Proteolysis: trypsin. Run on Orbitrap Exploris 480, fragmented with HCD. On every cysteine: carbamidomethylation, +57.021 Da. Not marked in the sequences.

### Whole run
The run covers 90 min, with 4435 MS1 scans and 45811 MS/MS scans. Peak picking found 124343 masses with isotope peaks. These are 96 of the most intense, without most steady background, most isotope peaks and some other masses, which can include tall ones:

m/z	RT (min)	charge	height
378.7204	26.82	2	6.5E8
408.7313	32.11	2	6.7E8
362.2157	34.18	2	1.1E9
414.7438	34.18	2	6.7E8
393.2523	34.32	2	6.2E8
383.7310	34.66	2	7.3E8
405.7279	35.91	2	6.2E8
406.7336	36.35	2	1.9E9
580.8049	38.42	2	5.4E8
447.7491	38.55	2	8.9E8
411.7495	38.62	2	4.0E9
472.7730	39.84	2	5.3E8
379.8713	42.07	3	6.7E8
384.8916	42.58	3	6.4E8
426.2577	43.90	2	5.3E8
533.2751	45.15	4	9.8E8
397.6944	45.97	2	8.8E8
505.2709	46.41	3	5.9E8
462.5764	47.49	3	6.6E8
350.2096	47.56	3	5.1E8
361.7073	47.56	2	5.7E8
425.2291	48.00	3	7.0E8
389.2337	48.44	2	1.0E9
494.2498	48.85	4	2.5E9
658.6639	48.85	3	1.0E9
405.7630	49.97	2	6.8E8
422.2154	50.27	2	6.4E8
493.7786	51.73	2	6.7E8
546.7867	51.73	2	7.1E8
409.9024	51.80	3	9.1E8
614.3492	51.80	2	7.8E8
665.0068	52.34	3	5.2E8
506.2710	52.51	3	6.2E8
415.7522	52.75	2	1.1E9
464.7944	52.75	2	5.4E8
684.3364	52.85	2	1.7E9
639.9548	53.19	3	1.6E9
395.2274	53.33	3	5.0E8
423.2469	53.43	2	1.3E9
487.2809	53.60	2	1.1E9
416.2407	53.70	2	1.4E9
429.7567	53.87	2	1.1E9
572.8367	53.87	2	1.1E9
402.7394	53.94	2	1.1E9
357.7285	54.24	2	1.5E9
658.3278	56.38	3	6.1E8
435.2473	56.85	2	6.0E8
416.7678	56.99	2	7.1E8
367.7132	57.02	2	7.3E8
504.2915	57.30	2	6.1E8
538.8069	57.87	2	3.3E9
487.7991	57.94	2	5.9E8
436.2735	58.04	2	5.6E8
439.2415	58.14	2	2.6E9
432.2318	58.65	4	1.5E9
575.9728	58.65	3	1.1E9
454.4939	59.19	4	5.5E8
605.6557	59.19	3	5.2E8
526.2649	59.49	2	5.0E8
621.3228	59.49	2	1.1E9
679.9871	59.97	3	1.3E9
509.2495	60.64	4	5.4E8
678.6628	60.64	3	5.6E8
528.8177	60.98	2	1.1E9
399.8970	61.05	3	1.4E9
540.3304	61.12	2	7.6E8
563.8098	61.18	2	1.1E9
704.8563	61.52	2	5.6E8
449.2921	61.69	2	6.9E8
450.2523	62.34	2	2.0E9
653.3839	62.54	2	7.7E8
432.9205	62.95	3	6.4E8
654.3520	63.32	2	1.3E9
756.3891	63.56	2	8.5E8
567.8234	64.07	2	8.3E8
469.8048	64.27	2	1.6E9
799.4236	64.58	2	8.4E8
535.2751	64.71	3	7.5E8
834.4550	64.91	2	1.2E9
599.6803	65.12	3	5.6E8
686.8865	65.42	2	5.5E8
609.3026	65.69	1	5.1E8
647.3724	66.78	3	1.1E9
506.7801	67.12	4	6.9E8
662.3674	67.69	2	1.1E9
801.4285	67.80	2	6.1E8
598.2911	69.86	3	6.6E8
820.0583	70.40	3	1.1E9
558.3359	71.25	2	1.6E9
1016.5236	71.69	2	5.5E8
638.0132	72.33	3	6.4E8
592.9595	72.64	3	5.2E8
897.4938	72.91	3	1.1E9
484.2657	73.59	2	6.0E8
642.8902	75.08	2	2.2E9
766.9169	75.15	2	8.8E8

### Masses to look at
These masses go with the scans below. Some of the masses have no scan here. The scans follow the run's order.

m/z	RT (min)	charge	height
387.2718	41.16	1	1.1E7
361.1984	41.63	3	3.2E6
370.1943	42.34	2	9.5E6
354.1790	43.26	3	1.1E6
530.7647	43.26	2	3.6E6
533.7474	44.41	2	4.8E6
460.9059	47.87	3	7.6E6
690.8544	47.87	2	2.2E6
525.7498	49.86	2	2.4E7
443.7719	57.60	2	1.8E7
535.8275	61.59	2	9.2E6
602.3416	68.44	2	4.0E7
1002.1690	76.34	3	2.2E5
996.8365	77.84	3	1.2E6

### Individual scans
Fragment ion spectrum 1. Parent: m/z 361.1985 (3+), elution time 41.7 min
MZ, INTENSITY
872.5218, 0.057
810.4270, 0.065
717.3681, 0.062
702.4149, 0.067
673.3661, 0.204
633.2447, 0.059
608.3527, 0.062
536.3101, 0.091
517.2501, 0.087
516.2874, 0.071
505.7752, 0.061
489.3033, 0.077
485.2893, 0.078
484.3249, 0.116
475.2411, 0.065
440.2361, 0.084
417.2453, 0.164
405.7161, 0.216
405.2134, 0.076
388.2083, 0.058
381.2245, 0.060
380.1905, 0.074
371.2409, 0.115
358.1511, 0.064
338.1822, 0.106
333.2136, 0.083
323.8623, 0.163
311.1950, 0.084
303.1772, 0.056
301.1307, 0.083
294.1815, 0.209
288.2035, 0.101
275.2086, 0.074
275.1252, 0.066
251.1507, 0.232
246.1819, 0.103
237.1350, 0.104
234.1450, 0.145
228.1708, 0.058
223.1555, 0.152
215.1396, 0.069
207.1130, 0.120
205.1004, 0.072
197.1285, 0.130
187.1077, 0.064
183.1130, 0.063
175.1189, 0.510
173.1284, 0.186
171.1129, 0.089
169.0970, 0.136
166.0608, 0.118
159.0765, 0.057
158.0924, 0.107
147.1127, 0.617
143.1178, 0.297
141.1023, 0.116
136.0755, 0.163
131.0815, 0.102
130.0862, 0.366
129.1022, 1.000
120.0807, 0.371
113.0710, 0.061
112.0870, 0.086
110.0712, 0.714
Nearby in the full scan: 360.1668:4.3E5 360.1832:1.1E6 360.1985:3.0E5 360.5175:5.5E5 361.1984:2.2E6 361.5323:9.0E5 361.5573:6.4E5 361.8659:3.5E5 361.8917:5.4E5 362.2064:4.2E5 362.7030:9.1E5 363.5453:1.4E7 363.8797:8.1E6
Likeliest peptide: ASLHHIEFK
Assignment confidence: 99%
Annotation: 129.1022 [y1-H2O]; 110.0712 [imm. H]; 147.1127 [y1]; 120.0807 [imm. F]; 130.0862 [y1-NH3]; 405.7161 [y6^2+]; 294.1815 [y2]; 673.3661 [y5]; 338.1822 [internal-SLH]; 131.0815 [a2]; 536.3101 [y4]; 517.2501 [internal-HHIE]; 405.2134 [y3-H2O]; 380.1905 [internal-HIE]; 810.4270 [y6]; 475.2411 [internal-SLHH]; 505.7752 [y8^2+]; 388.2083 [internal-LHH]; 159.0765 [b2]

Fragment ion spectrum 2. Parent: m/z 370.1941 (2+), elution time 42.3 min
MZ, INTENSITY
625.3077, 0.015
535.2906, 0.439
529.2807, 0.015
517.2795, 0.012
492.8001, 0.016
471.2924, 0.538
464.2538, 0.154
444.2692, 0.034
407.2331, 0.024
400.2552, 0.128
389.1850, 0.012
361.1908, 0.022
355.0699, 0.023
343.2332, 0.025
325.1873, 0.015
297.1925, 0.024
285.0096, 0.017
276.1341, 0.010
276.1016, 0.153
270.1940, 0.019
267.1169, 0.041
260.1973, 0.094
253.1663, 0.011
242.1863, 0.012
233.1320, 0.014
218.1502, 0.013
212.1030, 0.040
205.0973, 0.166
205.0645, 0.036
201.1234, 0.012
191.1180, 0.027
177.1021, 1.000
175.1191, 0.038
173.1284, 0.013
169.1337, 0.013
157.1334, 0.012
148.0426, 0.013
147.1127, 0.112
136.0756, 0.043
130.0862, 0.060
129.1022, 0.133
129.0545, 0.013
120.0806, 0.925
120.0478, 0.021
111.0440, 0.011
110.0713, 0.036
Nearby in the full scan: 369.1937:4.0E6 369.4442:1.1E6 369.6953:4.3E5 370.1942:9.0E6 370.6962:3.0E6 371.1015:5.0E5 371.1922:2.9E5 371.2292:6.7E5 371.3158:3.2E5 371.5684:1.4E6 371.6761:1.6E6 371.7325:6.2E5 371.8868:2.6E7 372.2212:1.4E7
Likeliest peptide: GFAGM[Oxidation]IK
Assignment confidence: 99%
Annotation: 177.1021 [a2]; 120.0806 [imm. F]; 471.2924 [y5-CH4SO]; 535.2906 [y5]; 205.0973 [b2]; 464.2538 [y4]; 276.1016 [internal-AGM[Oxidation]]; 129.1022 [y1-H2O]; 400.2552 [y4-CH4SO]; 147.1127 [y1]; 260.1973 [y2]; 130.0862 [y1-NH3]; 205.0645 [internal-GM[Oxidation]]; 343.2332 [y3-CH4SO]; 407.2331 [y3]; 361.1908 [p-H2O^2+]; 529.2807 [b6-CH4SO]; 389.1850 [internal-AGM[Oxidation]I]; 242.1863 [y2-H2O]; 276.1341 [b3]

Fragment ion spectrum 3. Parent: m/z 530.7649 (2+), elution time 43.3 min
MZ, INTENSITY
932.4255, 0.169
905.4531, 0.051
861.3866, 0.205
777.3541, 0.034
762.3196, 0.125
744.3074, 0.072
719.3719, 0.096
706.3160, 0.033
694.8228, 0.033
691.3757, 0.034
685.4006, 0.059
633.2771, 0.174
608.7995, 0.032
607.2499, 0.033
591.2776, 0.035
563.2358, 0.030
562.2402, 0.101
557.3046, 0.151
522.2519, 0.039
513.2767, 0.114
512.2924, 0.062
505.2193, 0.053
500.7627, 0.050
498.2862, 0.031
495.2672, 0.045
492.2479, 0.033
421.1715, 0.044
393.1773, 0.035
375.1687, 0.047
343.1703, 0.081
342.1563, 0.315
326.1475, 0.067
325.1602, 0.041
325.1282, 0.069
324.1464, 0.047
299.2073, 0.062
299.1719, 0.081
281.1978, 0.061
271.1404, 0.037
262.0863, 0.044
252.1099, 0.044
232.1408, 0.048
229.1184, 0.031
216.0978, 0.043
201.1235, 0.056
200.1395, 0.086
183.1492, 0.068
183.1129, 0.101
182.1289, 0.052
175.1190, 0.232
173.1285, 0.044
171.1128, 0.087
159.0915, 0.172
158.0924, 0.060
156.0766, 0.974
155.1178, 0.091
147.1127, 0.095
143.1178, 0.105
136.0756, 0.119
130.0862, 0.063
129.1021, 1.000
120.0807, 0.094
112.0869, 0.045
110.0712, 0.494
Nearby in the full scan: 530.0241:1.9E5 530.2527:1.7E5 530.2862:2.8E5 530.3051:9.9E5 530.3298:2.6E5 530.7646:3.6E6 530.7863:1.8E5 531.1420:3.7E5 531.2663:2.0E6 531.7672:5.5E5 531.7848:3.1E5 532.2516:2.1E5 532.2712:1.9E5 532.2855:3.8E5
Likeliest peptide: KAVEAGYWH
Assignment confidence: 99%
Annotation: 156.0766 [y1]; 110.0712 [imm. H]; 342.1563 [y2]; 861.3866 [y7]; 633.2771 [y5]; 159.0915 [imm. W]; 932.4255 [y8]; 762.3196 [y6]; 136.0756 [imm. Y]; 143.1178 [internal-AV-CO]; 562.2402 [y4]; 183.1129 [b2-NH3]; 719.3719 [b7]; 171.1128 [internal-AV]; 200.1395 [b2]; 744.3074 [y6-H2O]; 299.2073 [b3]; 281.1978 [b3-H2O]; 201.1235 [internal-VE-CO]; 505.2193 [y3]; 182.1289 [b2-H2O]; 905.4531 [b8]; 324.1464 [y2-H2O]; 421.1715 [internal-EAGY]; 522.2519 [p-NH3^2+]; 691.3757 [a7]; 229.1184 [internal-VE]

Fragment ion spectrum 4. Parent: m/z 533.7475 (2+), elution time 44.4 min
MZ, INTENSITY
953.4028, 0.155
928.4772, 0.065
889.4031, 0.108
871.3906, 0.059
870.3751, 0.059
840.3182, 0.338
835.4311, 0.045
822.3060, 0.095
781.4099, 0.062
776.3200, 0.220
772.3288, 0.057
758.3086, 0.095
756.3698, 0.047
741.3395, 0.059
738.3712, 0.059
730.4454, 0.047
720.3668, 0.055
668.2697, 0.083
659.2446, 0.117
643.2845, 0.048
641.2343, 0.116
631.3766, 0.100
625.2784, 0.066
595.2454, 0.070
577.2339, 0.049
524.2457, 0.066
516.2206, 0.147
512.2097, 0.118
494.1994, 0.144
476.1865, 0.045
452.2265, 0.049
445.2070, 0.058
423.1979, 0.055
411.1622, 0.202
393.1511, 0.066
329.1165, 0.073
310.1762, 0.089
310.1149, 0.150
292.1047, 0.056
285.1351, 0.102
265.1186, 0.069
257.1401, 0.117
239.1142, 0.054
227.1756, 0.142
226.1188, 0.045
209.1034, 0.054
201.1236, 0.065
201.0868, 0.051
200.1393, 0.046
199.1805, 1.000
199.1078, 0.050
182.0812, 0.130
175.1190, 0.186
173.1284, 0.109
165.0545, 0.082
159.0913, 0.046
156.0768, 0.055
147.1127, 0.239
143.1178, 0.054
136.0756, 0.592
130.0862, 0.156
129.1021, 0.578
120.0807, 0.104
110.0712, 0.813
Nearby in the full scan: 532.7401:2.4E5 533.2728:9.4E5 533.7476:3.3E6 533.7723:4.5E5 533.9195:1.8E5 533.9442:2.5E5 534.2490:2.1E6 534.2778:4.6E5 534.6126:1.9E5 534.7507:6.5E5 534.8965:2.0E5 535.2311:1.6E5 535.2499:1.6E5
Likeliest peptide: IIGDHTTM[Oxidation]Y
Assignment confidence: 99%
Annotation: 199.1805 [a2]; 110.0712 [imm. H]; 136.0756 [imm. Y]; 840.3182 [y7]; 776.3200 [y7-CH4SO]; 411.1622 [internal-GDHT]; 953.4028 [y8]; 310.1149 [internal-GDH]; 227.1756 [b2]; 182.0812 [y1]; 889.4031 [y8-CH4SO]; 822.3060 [y7-H2O]; 668.2697 [y5]; 329.1165 [y2]; 265.1186 [y2-CH4SO]; 738.3712 [b7]; 423.1979 [internal-IGDH]; 720.3668 [b7-H2O]; 239.1142 [internal-HT]

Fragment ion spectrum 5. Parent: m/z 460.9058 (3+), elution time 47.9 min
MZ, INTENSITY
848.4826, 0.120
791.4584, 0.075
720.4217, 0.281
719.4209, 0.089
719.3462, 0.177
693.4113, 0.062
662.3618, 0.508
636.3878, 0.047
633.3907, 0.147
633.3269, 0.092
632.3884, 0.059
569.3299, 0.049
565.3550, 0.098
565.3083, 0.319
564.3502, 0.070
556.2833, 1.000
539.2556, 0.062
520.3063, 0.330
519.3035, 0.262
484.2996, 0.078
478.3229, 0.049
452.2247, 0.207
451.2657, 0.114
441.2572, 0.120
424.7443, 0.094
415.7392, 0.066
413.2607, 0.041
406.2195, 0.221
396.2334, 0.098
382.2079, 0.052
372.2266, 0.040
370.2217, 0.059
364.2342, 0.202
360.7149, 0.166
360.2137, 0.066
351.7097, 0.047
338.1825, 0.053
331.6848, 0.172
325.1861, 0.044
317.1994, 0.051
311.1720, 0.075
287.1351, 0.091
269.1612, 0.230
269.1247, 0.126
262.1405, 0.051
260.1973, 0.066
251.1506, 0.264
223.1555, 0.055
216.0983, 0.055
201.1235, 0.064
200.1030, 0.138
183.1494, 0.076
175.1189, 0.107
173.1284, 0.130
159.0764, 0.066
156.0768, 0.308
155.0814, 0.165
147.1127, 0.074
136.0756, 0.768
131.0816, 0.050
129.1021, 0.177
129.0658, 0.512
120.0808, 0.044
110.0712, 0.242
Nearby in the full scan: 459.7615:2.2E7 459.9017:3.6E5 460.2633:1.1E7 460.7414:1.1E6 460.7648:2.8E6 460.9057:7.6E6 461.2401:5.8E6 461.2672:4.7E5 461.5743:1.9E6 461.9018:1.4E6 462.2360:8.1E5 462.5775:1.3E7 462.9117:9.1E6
Likeliest peptide: RVNADYPLNYR
Assignment confidence: 99%
Annotation: 556.2833 [b5]; 136.0756 [imm. Y]; 662.3618 [y5]; 565.3083 [y4]; 452.2247 [y3]; 719.3462 [b6]; 331.6848 [y5^2+]; 441.2572 [b4]; 175.1189 [y1]; 539.2556 [b5-NH3]; 370.2217 [b3]; 338.1825 [y2]; 325.1861 [internal-PLN]; 120.0808 [b2-NH3^2+]; 413.2607 [a4]

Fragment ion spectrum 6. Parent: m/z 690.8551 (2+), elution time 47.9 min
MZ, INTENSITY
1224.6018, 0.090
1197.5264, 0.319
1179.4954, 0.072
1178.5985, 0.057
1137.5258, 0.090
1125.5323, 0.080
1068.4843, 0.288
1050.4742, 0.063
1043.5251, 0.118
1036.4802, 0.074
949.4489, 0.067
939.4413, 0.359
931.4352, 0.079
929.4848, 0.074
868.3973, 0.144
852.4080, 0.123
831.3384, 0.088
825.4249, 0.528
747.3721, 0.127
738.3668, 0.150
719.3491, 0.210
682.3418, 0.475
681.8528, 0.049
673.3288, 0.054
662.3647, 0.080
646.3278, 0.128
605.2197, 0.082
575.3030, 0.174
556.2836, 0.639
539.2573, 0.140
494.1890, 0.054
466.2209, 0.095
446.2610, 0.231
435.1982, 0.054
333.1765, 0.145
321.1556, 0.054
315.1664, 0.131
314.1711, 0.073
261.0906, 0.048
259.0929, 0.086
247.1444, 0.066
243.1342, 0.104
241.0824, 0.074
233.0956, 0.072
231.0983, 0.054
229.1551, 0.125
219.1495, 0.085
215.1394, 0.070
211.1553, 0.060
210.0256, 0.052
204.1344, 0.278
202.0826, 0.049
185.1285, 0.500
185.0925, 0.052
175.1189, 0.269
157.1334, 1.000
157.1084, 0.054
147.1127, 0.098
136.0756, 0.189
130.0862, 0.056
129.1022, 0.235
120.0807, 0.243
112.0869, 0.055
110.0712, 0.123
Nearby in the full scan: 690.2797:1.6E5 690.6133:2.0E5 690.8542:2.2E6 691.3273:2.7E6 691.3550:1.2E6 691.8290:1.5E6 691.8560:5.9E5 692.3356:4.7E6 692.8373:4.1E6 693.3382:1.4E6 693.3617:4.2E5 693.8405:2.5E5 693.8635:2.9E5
Same neutral mass as scan 5, at another charge and at about the same time. Recurring here: scan 5's b5, b6, y1 and y5.
Likeliest peptide: RVNADYPLNYR
Assignment confidence: 99%
Annotation: 556.2836 [b5]; 825.4249 [y6]; 682.3418 [p-NH3^2+]; 175.1189 [y1]; 719.3491 [b6]; 136.0756 [imm. Y]; 539.2573 [b5-NH3]; 1043.5251 [b9]; 1224.6018 [y10]; 1125.5323 [y9]; 662.3647 [y5]; 929.4848 [b8]; 112.0869 [imm. R-NH3]; 321.1556 [y2-NH3]; 157.1084 [y1-H2O]; 435.1982 [y3-NH3]; 681.8528 [p-H2O^2+]

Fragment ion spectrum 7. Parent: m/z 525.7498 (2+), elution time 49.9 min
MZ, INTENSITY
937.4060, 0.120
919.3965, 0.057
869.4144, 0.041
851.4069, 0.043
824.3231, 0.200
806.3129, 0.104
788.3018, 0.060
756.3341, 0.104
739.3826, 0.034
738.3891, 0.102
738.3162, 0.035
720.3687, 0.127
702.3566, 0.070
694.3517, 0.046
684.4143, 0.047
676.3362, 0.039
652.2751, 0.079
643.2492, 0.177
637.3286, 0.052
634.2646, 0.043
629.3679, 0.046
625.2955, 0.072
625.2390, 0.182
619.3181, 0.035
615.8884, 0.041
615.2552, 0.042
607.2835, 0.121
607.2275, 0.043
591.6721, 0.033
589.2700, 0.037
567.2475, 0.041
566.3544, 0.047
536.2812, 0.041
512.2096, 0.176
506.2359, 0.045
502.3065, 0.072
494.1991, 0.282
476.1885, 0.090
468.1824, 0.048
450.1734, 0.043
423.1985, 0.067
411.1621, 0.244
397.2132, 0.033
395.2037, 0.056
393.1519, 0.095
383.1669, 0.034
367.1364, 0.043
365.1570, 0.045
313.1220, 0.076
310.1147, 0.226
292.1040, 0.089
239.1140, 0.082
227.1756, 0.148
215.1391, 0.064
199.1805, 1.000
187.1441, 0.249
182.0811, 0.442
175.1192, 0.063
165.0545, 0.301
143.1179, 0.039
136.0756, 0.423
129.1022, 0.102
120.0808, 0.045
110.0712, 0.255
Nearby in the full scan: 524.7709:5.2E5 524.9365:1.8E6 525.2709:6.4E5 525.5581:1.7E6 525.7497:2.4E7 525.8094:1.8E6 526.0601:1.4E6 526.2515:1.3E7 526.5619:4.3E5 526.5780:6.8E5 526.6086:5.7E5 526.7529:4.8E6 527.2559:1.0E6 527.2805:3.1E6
Relative to scan 4, the neutral mass is about 16.00 Da lighter. The peaks in common include scan 4's b2 and y1. Shifted by that mass: that scan's y2 to 313.1220, y5 to 652.2751, y7 to 824.3231, y8 to 937.4060.
Likeliest peptide: IIGDHTTMY
Assignment confidence: 99%
Annotation: 199.1805 [a2]; 182.0811 [y1]; 136.0756 [imm. Y]; 110.0712 [imm. H]; 411.1621 [internal-GDHT]; 310.1147 [internal-GDH]; 824.3231 [y7]; 227.1756 [b2]; 720.3687 [b7-H2O]; 937.4060 [y8]; 806.3129 [y7-H2O]; 239.1140 [internal-HT]; 652.2751 [y5]; 313.1220 [y2]; 423.1985 [internal-IGDH]; 919.3965 [y8-H2O]; 637.3286 [b6]; 851.4069 [b8-H2O]; 634.2646 [y5-H2O]; 536.2812 [b5]; 869.4144 [b8]; 619.3181 [b6-H2O]

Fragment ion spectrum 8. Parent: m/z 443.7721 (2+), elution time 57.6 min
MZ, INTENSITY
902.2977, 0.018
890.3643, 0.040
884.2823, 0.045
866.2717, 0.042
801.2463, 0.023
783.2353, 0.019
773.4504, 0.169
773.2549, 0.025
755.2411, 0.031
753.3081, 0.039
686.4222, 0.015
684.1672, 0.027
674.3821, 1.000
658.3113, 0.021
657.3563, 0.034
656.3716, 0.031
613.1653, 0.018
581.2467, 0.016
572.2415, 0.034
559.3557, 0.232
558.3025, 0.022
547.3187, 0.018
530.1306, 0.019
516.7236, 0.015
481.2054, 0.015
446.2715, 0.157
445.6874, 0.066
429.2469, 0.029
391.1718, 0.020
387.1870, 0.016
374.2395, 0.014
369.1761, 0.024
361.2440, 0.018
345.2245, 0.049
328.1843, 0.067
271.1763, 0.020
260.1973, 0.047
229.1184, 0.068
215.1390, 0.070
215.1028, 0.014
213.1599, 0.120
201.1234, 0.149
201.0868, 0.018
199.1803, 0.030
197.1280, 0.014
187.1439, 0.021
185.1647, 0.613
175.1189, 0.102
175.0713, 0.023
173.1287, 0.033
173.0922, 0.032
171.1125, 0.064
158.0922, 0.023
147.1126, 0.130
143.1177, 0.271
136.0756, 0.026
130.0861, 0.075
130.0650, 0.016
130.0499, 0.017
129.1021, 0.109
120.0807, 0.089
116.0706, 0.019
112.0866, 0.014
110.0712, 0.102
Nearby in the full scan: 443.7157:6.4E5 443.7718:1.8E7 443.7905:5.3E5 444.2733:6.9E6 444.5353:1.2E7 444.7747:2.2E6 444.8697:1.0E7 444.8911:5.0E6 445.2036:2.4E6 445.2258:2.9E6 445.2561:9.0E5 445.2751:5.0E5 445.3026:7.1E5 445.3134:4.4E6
Likeliest peptide: LVDLTGLR
Assignment confidence: 99%
Annotation: 674.3821 [y6]; 185.1647 [a2]; 143.1177 [internal-GL-CO]; 559.3557 [y5]; 773.4504 [y7]; 446.2715 [y4]; 201.1234 [internal-DL-CO]; 213.1599 [b2]; 175.1189 [y1]; 215.1390 [internal-LT]; 229.1184 [internal-DL]; 328.1843 [b3]; 171.1125 [internal-GL]; 345.2245 [y3]; 657.3563 [y6-NH3]; 656.3716 [y6-H2O]; 429.2469 [y4-NH3]; 158.0922 [y1-NH3]; 187.1439 [internal-LT-CO]; 271.1763 [y2-NH3]; 387.1870 [internal-DLTG]; 197.1280 [internal-LT-H2O]; 112.0866 [imm. R-NH3]; 215.1028 [internal-VD]

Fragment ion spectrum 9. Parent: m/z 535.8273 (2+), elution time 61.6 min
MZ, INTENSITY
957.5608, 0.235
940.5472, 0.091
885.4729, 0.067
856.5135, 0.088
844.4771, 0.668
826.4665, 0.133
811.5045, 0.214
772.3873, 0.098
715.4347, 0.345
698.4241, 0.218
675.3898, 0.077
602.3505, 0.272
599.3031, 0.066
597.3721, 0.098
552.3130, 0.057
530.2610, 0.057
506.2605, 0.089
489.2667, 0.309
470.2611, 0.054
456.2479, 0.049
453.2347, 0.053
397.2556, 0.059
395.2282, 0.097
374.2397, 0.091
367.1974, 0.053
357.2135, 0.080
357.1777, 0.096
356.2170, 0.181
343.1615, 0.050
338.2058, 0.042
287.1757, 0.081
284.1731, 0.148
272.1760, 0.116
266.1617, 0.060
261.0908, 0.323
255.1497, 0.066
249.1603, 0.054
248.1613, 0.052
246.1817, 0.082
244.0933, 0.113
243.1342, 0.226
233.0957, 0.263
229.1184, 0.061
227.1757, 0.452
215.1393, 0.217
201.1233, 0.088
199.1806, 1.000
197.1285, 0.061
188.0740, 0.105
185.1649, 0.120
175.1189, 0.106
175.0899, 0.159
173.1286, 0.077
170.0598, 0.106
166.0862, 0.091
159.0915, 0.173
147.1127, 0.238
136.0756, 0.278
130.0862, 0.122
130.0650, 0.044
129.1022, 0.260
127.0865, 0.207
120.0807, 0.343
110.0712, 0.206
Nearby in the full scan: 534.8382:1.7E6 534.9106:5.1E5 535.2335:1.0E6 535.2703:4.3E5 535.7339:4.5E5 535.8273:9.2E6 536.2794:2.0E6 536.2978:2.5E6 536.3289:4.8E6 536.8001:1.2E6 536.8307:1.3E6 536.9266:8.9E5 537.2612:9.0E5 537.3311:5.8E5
Likeliest peptide: ILELIDQVK
Assignment confidence: 99%
Annotation: 199.1806 [a2]; 844.4771 [y7]; 227.1757 [b2]; 715.4347 [y6]; 489.2667 [y4]; 602.3505 [y5]; 129.1022 [y1-H2O]; 147.1127 [y1]; 957.5608 [y8]; 243.1342 [internal-LE]; 215.1393 [internal-LE-CO]; 356.2170 [b3]; 826.4665 [y7-H2O]; 130.0862 [y1-NH3]; 244.0933 [internal-DQ]; 357.1777 [internal-IDQ]; 374.2397 [y3]; 201.1233 [internal-ID-CO]; 246.1817 [y2]; 357.2135 [y3-NH3]; 229.1184 [internal-ID]; 470.2611 [internal-LIDQ]; 343.1615 [internal-DQV]; 456.2479 [internal-IDQV]; 338.2058 [b3-H2O]

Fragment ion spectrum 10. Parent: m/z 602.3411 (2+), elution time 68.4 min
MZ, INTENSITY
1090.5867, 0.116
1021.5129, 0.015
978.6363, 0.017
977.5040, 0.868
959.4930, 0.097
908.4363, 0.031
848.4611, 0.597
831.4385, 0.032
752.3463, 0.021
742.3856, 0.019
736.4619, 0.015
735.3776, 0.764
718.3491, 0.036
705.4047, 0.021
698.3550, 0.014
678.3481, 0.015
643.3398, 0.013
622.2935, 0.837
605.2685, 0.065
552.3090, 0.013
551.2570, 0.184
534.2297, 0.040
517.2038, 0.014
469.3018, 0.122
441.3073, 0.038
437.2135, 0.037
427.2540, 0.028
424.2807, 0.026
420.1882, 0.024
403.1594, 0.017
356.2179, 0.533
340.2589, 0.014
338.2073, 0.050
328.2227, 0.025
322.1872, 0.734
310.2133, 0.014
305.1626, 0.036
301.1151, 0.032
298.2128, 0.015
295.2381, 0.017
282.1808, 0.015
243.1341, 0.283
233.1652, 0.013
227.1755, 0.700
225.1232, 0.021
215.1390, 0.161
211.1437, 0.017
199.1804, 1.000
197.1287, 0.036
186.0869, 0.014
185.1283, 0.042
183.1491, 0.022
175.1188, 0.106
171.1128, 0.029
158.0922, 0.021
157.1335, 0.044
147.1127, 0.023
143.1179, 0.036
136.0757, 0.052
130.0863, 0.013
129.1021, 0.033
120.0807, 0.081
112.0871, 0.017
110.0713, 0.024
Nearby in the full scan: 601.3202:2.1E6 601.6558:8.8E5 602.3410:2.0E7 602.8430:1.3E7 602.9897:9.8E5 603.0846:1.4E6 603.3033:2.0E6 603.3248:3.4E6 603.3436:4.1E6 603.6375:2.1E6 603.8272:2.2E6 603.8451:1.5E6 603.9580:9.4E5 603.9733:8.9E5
Likeliest peptide: LLELIANDFR
Assignment confidence: 99%
Annotation: 199.1804 [a2]; 977.5040 [y8]; 622.2935 [y5]; 735.3776 [y6]; 322.1872 [y2]; 227.1755 [b2]; 848.4611 [y7]; 356.2179 [b3]; 243.1341 [internal-LE]; 551.2570 [y4]; 215.1390 [internal-LE-CO]; 469.3018 [b4]; 1090.5867 [y9]; 175.1188 [y1]; 959.4930 [y8-H2O]; 120.0807 [imm. F]; 605.2685 [y5-NH3]; 338.2073 [b3-H2O]; 157.1335 [internal-IA-CO]; 185.1283 [internal-IA]; 534.2297 [y4-NH3]; 441.3073 [a4]; 437.2135 [y3]; 305.1626 [y2-NH3]; 718.3491 [y6-NH3]; 301.1151 [internal-AND]; 831.4385 [y7-NH3]; 427.2540 [internal-ELIA]; 328.2227 [a3]; 420.1882 [y3-NH3]; 225.1232 [internal-LE-H2O]; 158.0922 [y1-NH3]; 112.0871 [imm. R-NH3]; 298.2128 [internal-LIA]; 186.0869 [internal-AN]

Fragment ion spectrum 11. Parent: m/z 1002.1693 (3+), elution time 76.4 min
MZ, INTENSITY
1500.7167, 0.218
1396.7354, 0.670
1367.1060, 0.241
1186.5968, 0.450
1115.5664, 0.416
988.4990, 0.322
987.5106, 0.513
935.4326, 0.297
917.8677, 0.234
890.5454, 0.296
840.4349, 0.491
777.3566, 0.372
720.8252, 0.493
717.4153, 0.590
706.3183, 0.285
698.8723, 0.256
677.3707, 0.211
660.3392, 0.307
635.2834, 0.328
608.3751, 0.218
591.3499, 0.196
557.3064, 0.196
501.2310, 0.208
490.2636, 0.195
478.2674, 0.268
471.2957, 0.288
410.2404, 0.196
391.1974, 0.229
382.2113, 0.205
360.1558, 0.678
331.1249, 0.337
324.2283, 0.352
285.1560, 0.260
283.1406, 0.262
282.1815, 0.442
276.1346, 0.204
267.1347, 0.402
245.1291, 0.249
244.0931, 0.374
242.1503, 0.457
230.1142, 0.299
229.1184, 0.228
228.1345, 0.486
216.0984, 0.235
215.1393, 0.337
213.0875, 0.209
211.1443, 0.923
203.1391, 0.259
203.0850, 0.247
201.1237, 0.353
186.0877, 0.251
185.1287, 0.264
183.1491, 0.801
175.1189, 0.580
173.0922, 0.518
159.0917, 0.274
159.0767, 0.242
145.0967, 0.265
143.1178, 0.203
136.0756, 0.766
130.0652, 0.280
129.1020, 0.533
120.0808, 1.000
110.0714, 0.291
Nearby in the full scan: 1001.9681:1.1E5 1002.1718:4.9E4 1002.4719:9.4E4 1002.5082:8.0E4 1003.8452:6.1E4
Likeliest peptide: LQINYLSM[Oxidation]SGGDIAEPLAQFYIQNFR
Assignment confidence: 90%
Annotation: 120.0808 [imm. F]; 136.0756 [imm. Y]; 1396.7354 [y11]; 175.1189 [y1]; 987.5106 [y7]; 840.4349 [y6]; 242.1503 [b2]; 1186.5968 [y9]; 282.1815 [internal-PLA]; 1115.5664 [y8]; 660.3392 [y5-NH3]; 698.8723 [y11^2+]; 391.1974 [internal-INY]; 677.3707 [y5]; 410.2404 [internal-PLAQ]; 557.3064 [internal-PLAQF]

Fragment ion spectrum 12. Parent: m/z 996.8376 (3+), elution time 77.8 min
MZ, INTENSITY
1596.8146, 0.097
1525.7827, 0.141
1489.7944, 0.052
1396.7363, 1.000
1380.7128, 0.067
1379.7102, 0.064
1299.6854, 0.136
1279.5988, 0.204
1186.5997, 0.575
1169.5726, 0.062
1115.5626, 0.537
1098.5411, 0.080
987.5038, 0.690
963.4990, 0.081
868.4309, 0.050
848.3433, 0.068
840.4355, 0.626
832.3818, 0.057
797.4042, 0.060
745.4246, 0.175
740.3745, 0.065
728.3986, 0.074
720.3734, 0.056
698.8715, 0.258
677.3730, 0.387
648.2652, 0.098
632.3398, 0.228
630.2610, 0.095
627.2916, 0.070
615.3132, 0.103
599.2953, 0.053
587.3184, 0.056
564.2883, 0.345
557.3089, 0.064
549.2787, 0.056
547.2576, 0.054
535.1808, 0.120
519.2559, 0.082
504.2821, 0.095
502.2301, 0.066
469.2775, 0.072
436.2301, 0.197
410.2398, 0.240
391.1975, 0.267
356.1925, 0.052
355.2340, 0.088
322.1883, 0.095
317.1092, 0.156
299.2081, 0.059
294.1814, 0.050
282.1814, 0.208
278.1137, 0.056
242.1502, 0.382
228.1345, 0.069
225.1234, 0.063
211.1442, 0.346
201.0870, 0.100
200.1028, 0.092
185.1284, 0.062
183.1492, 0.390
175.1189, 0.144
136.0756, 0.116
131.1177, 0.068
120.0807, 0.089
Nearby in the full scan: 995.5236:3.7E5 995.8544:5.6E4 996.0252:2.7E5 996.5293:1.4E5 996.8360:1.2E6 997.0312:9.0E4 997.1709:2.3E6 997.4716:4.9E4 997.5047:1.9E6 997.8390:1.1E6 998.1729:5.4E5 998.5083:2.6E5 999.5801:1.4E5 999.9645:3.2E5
Against scan 11, the neutral mass is about 16.00 Da lighter. Recurring here: that scan's y1, y5, y6, y7, y8, y9, y11 and y11^2+.
Likeliest peptide: LQINYLSMSGGDIAEPLAQFYIQNFR
Assignment confidence: 99%
Annotation: 1396.7363 [y11]; 987.5038 [y7]; 840.4355 [y6]; 1186.5997 [y9]; 1115.5626 [y8]; 183.1492 [internal-PL-CO]; 677.3730 [y5]; 242.1502 [b2]; 211.1442 [internal-PL]; 564.2883 [y4]; 391.1975 [internal-INY]; 698.8715 [y11^2+]; 410.2398 [internal-PLAQ]; 632.3398 [b5]; 282.1814 [internal-PLA]; 1279.5988 [b12]; 436.2301 [y3]; 745.4246 [b6]; 317.1092 [internal-SGGD]; 175.1189 [y1]; 1525.7827 [y12]; 1299.6854 [y10]; 136.0756 [imm. Y]; 615.3132 [b5-NH3]; 201.0870 [internal-AE]; 1596.8146 [y13]; 322.1883 [y2]; 504.2821 [internal-INYL]; 200.1028 [internal-AQ]; 120.0807 [imm. F]; 355.2340 [b3]; 519.2559 [internal-QINY]; 963.4990 [b8]; 1098.5411 [y8-NH3]; 728.3986 [b6-NH3]; 469.2775 [b4]; 228.1345 [internal-IN]; 1380.7128 [y11-NH3 isotope]; 1379.7102 [y11-NH3]; 557.3089 [internal-PLAQF]; 225.1234 [b2-NH3]; 1169.5726 [y9-NH3]; 185.1284 [internal-IA]; 720.3734 [internal-PLAQFY]; 278.1137 [internal-NY]; 547.2576 [y4-NH3]; 356.1925 [internal-QIN]

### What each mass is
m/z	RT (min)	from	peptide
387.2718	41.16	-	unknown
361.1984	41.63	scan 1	ASLHHIEFK
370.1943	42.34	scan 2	GFAGM[Oxidation]IK
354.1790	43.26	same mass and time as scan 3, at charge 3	KAVEAGYWH
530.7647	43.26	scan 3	KAVEAGYWH
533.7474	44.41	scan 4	IIGDHTTM[Oxidation]Y
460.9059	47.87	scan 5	RVNADYPLNYR
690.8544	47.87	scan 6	RVNADYPLNYR
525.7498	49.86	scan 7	IIGDHTTMY
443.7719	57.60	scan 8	LVDLTGLR
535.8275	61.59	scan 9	ILELIDQVK
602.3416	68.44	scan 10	LLELIANDFR
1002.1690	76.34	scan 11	LQINYLSM[Oxidation]SGGDIAEPLAQFYIQNFR
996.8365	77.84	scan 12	LQINYLSMSGGDIAEPLAQFYIQNFR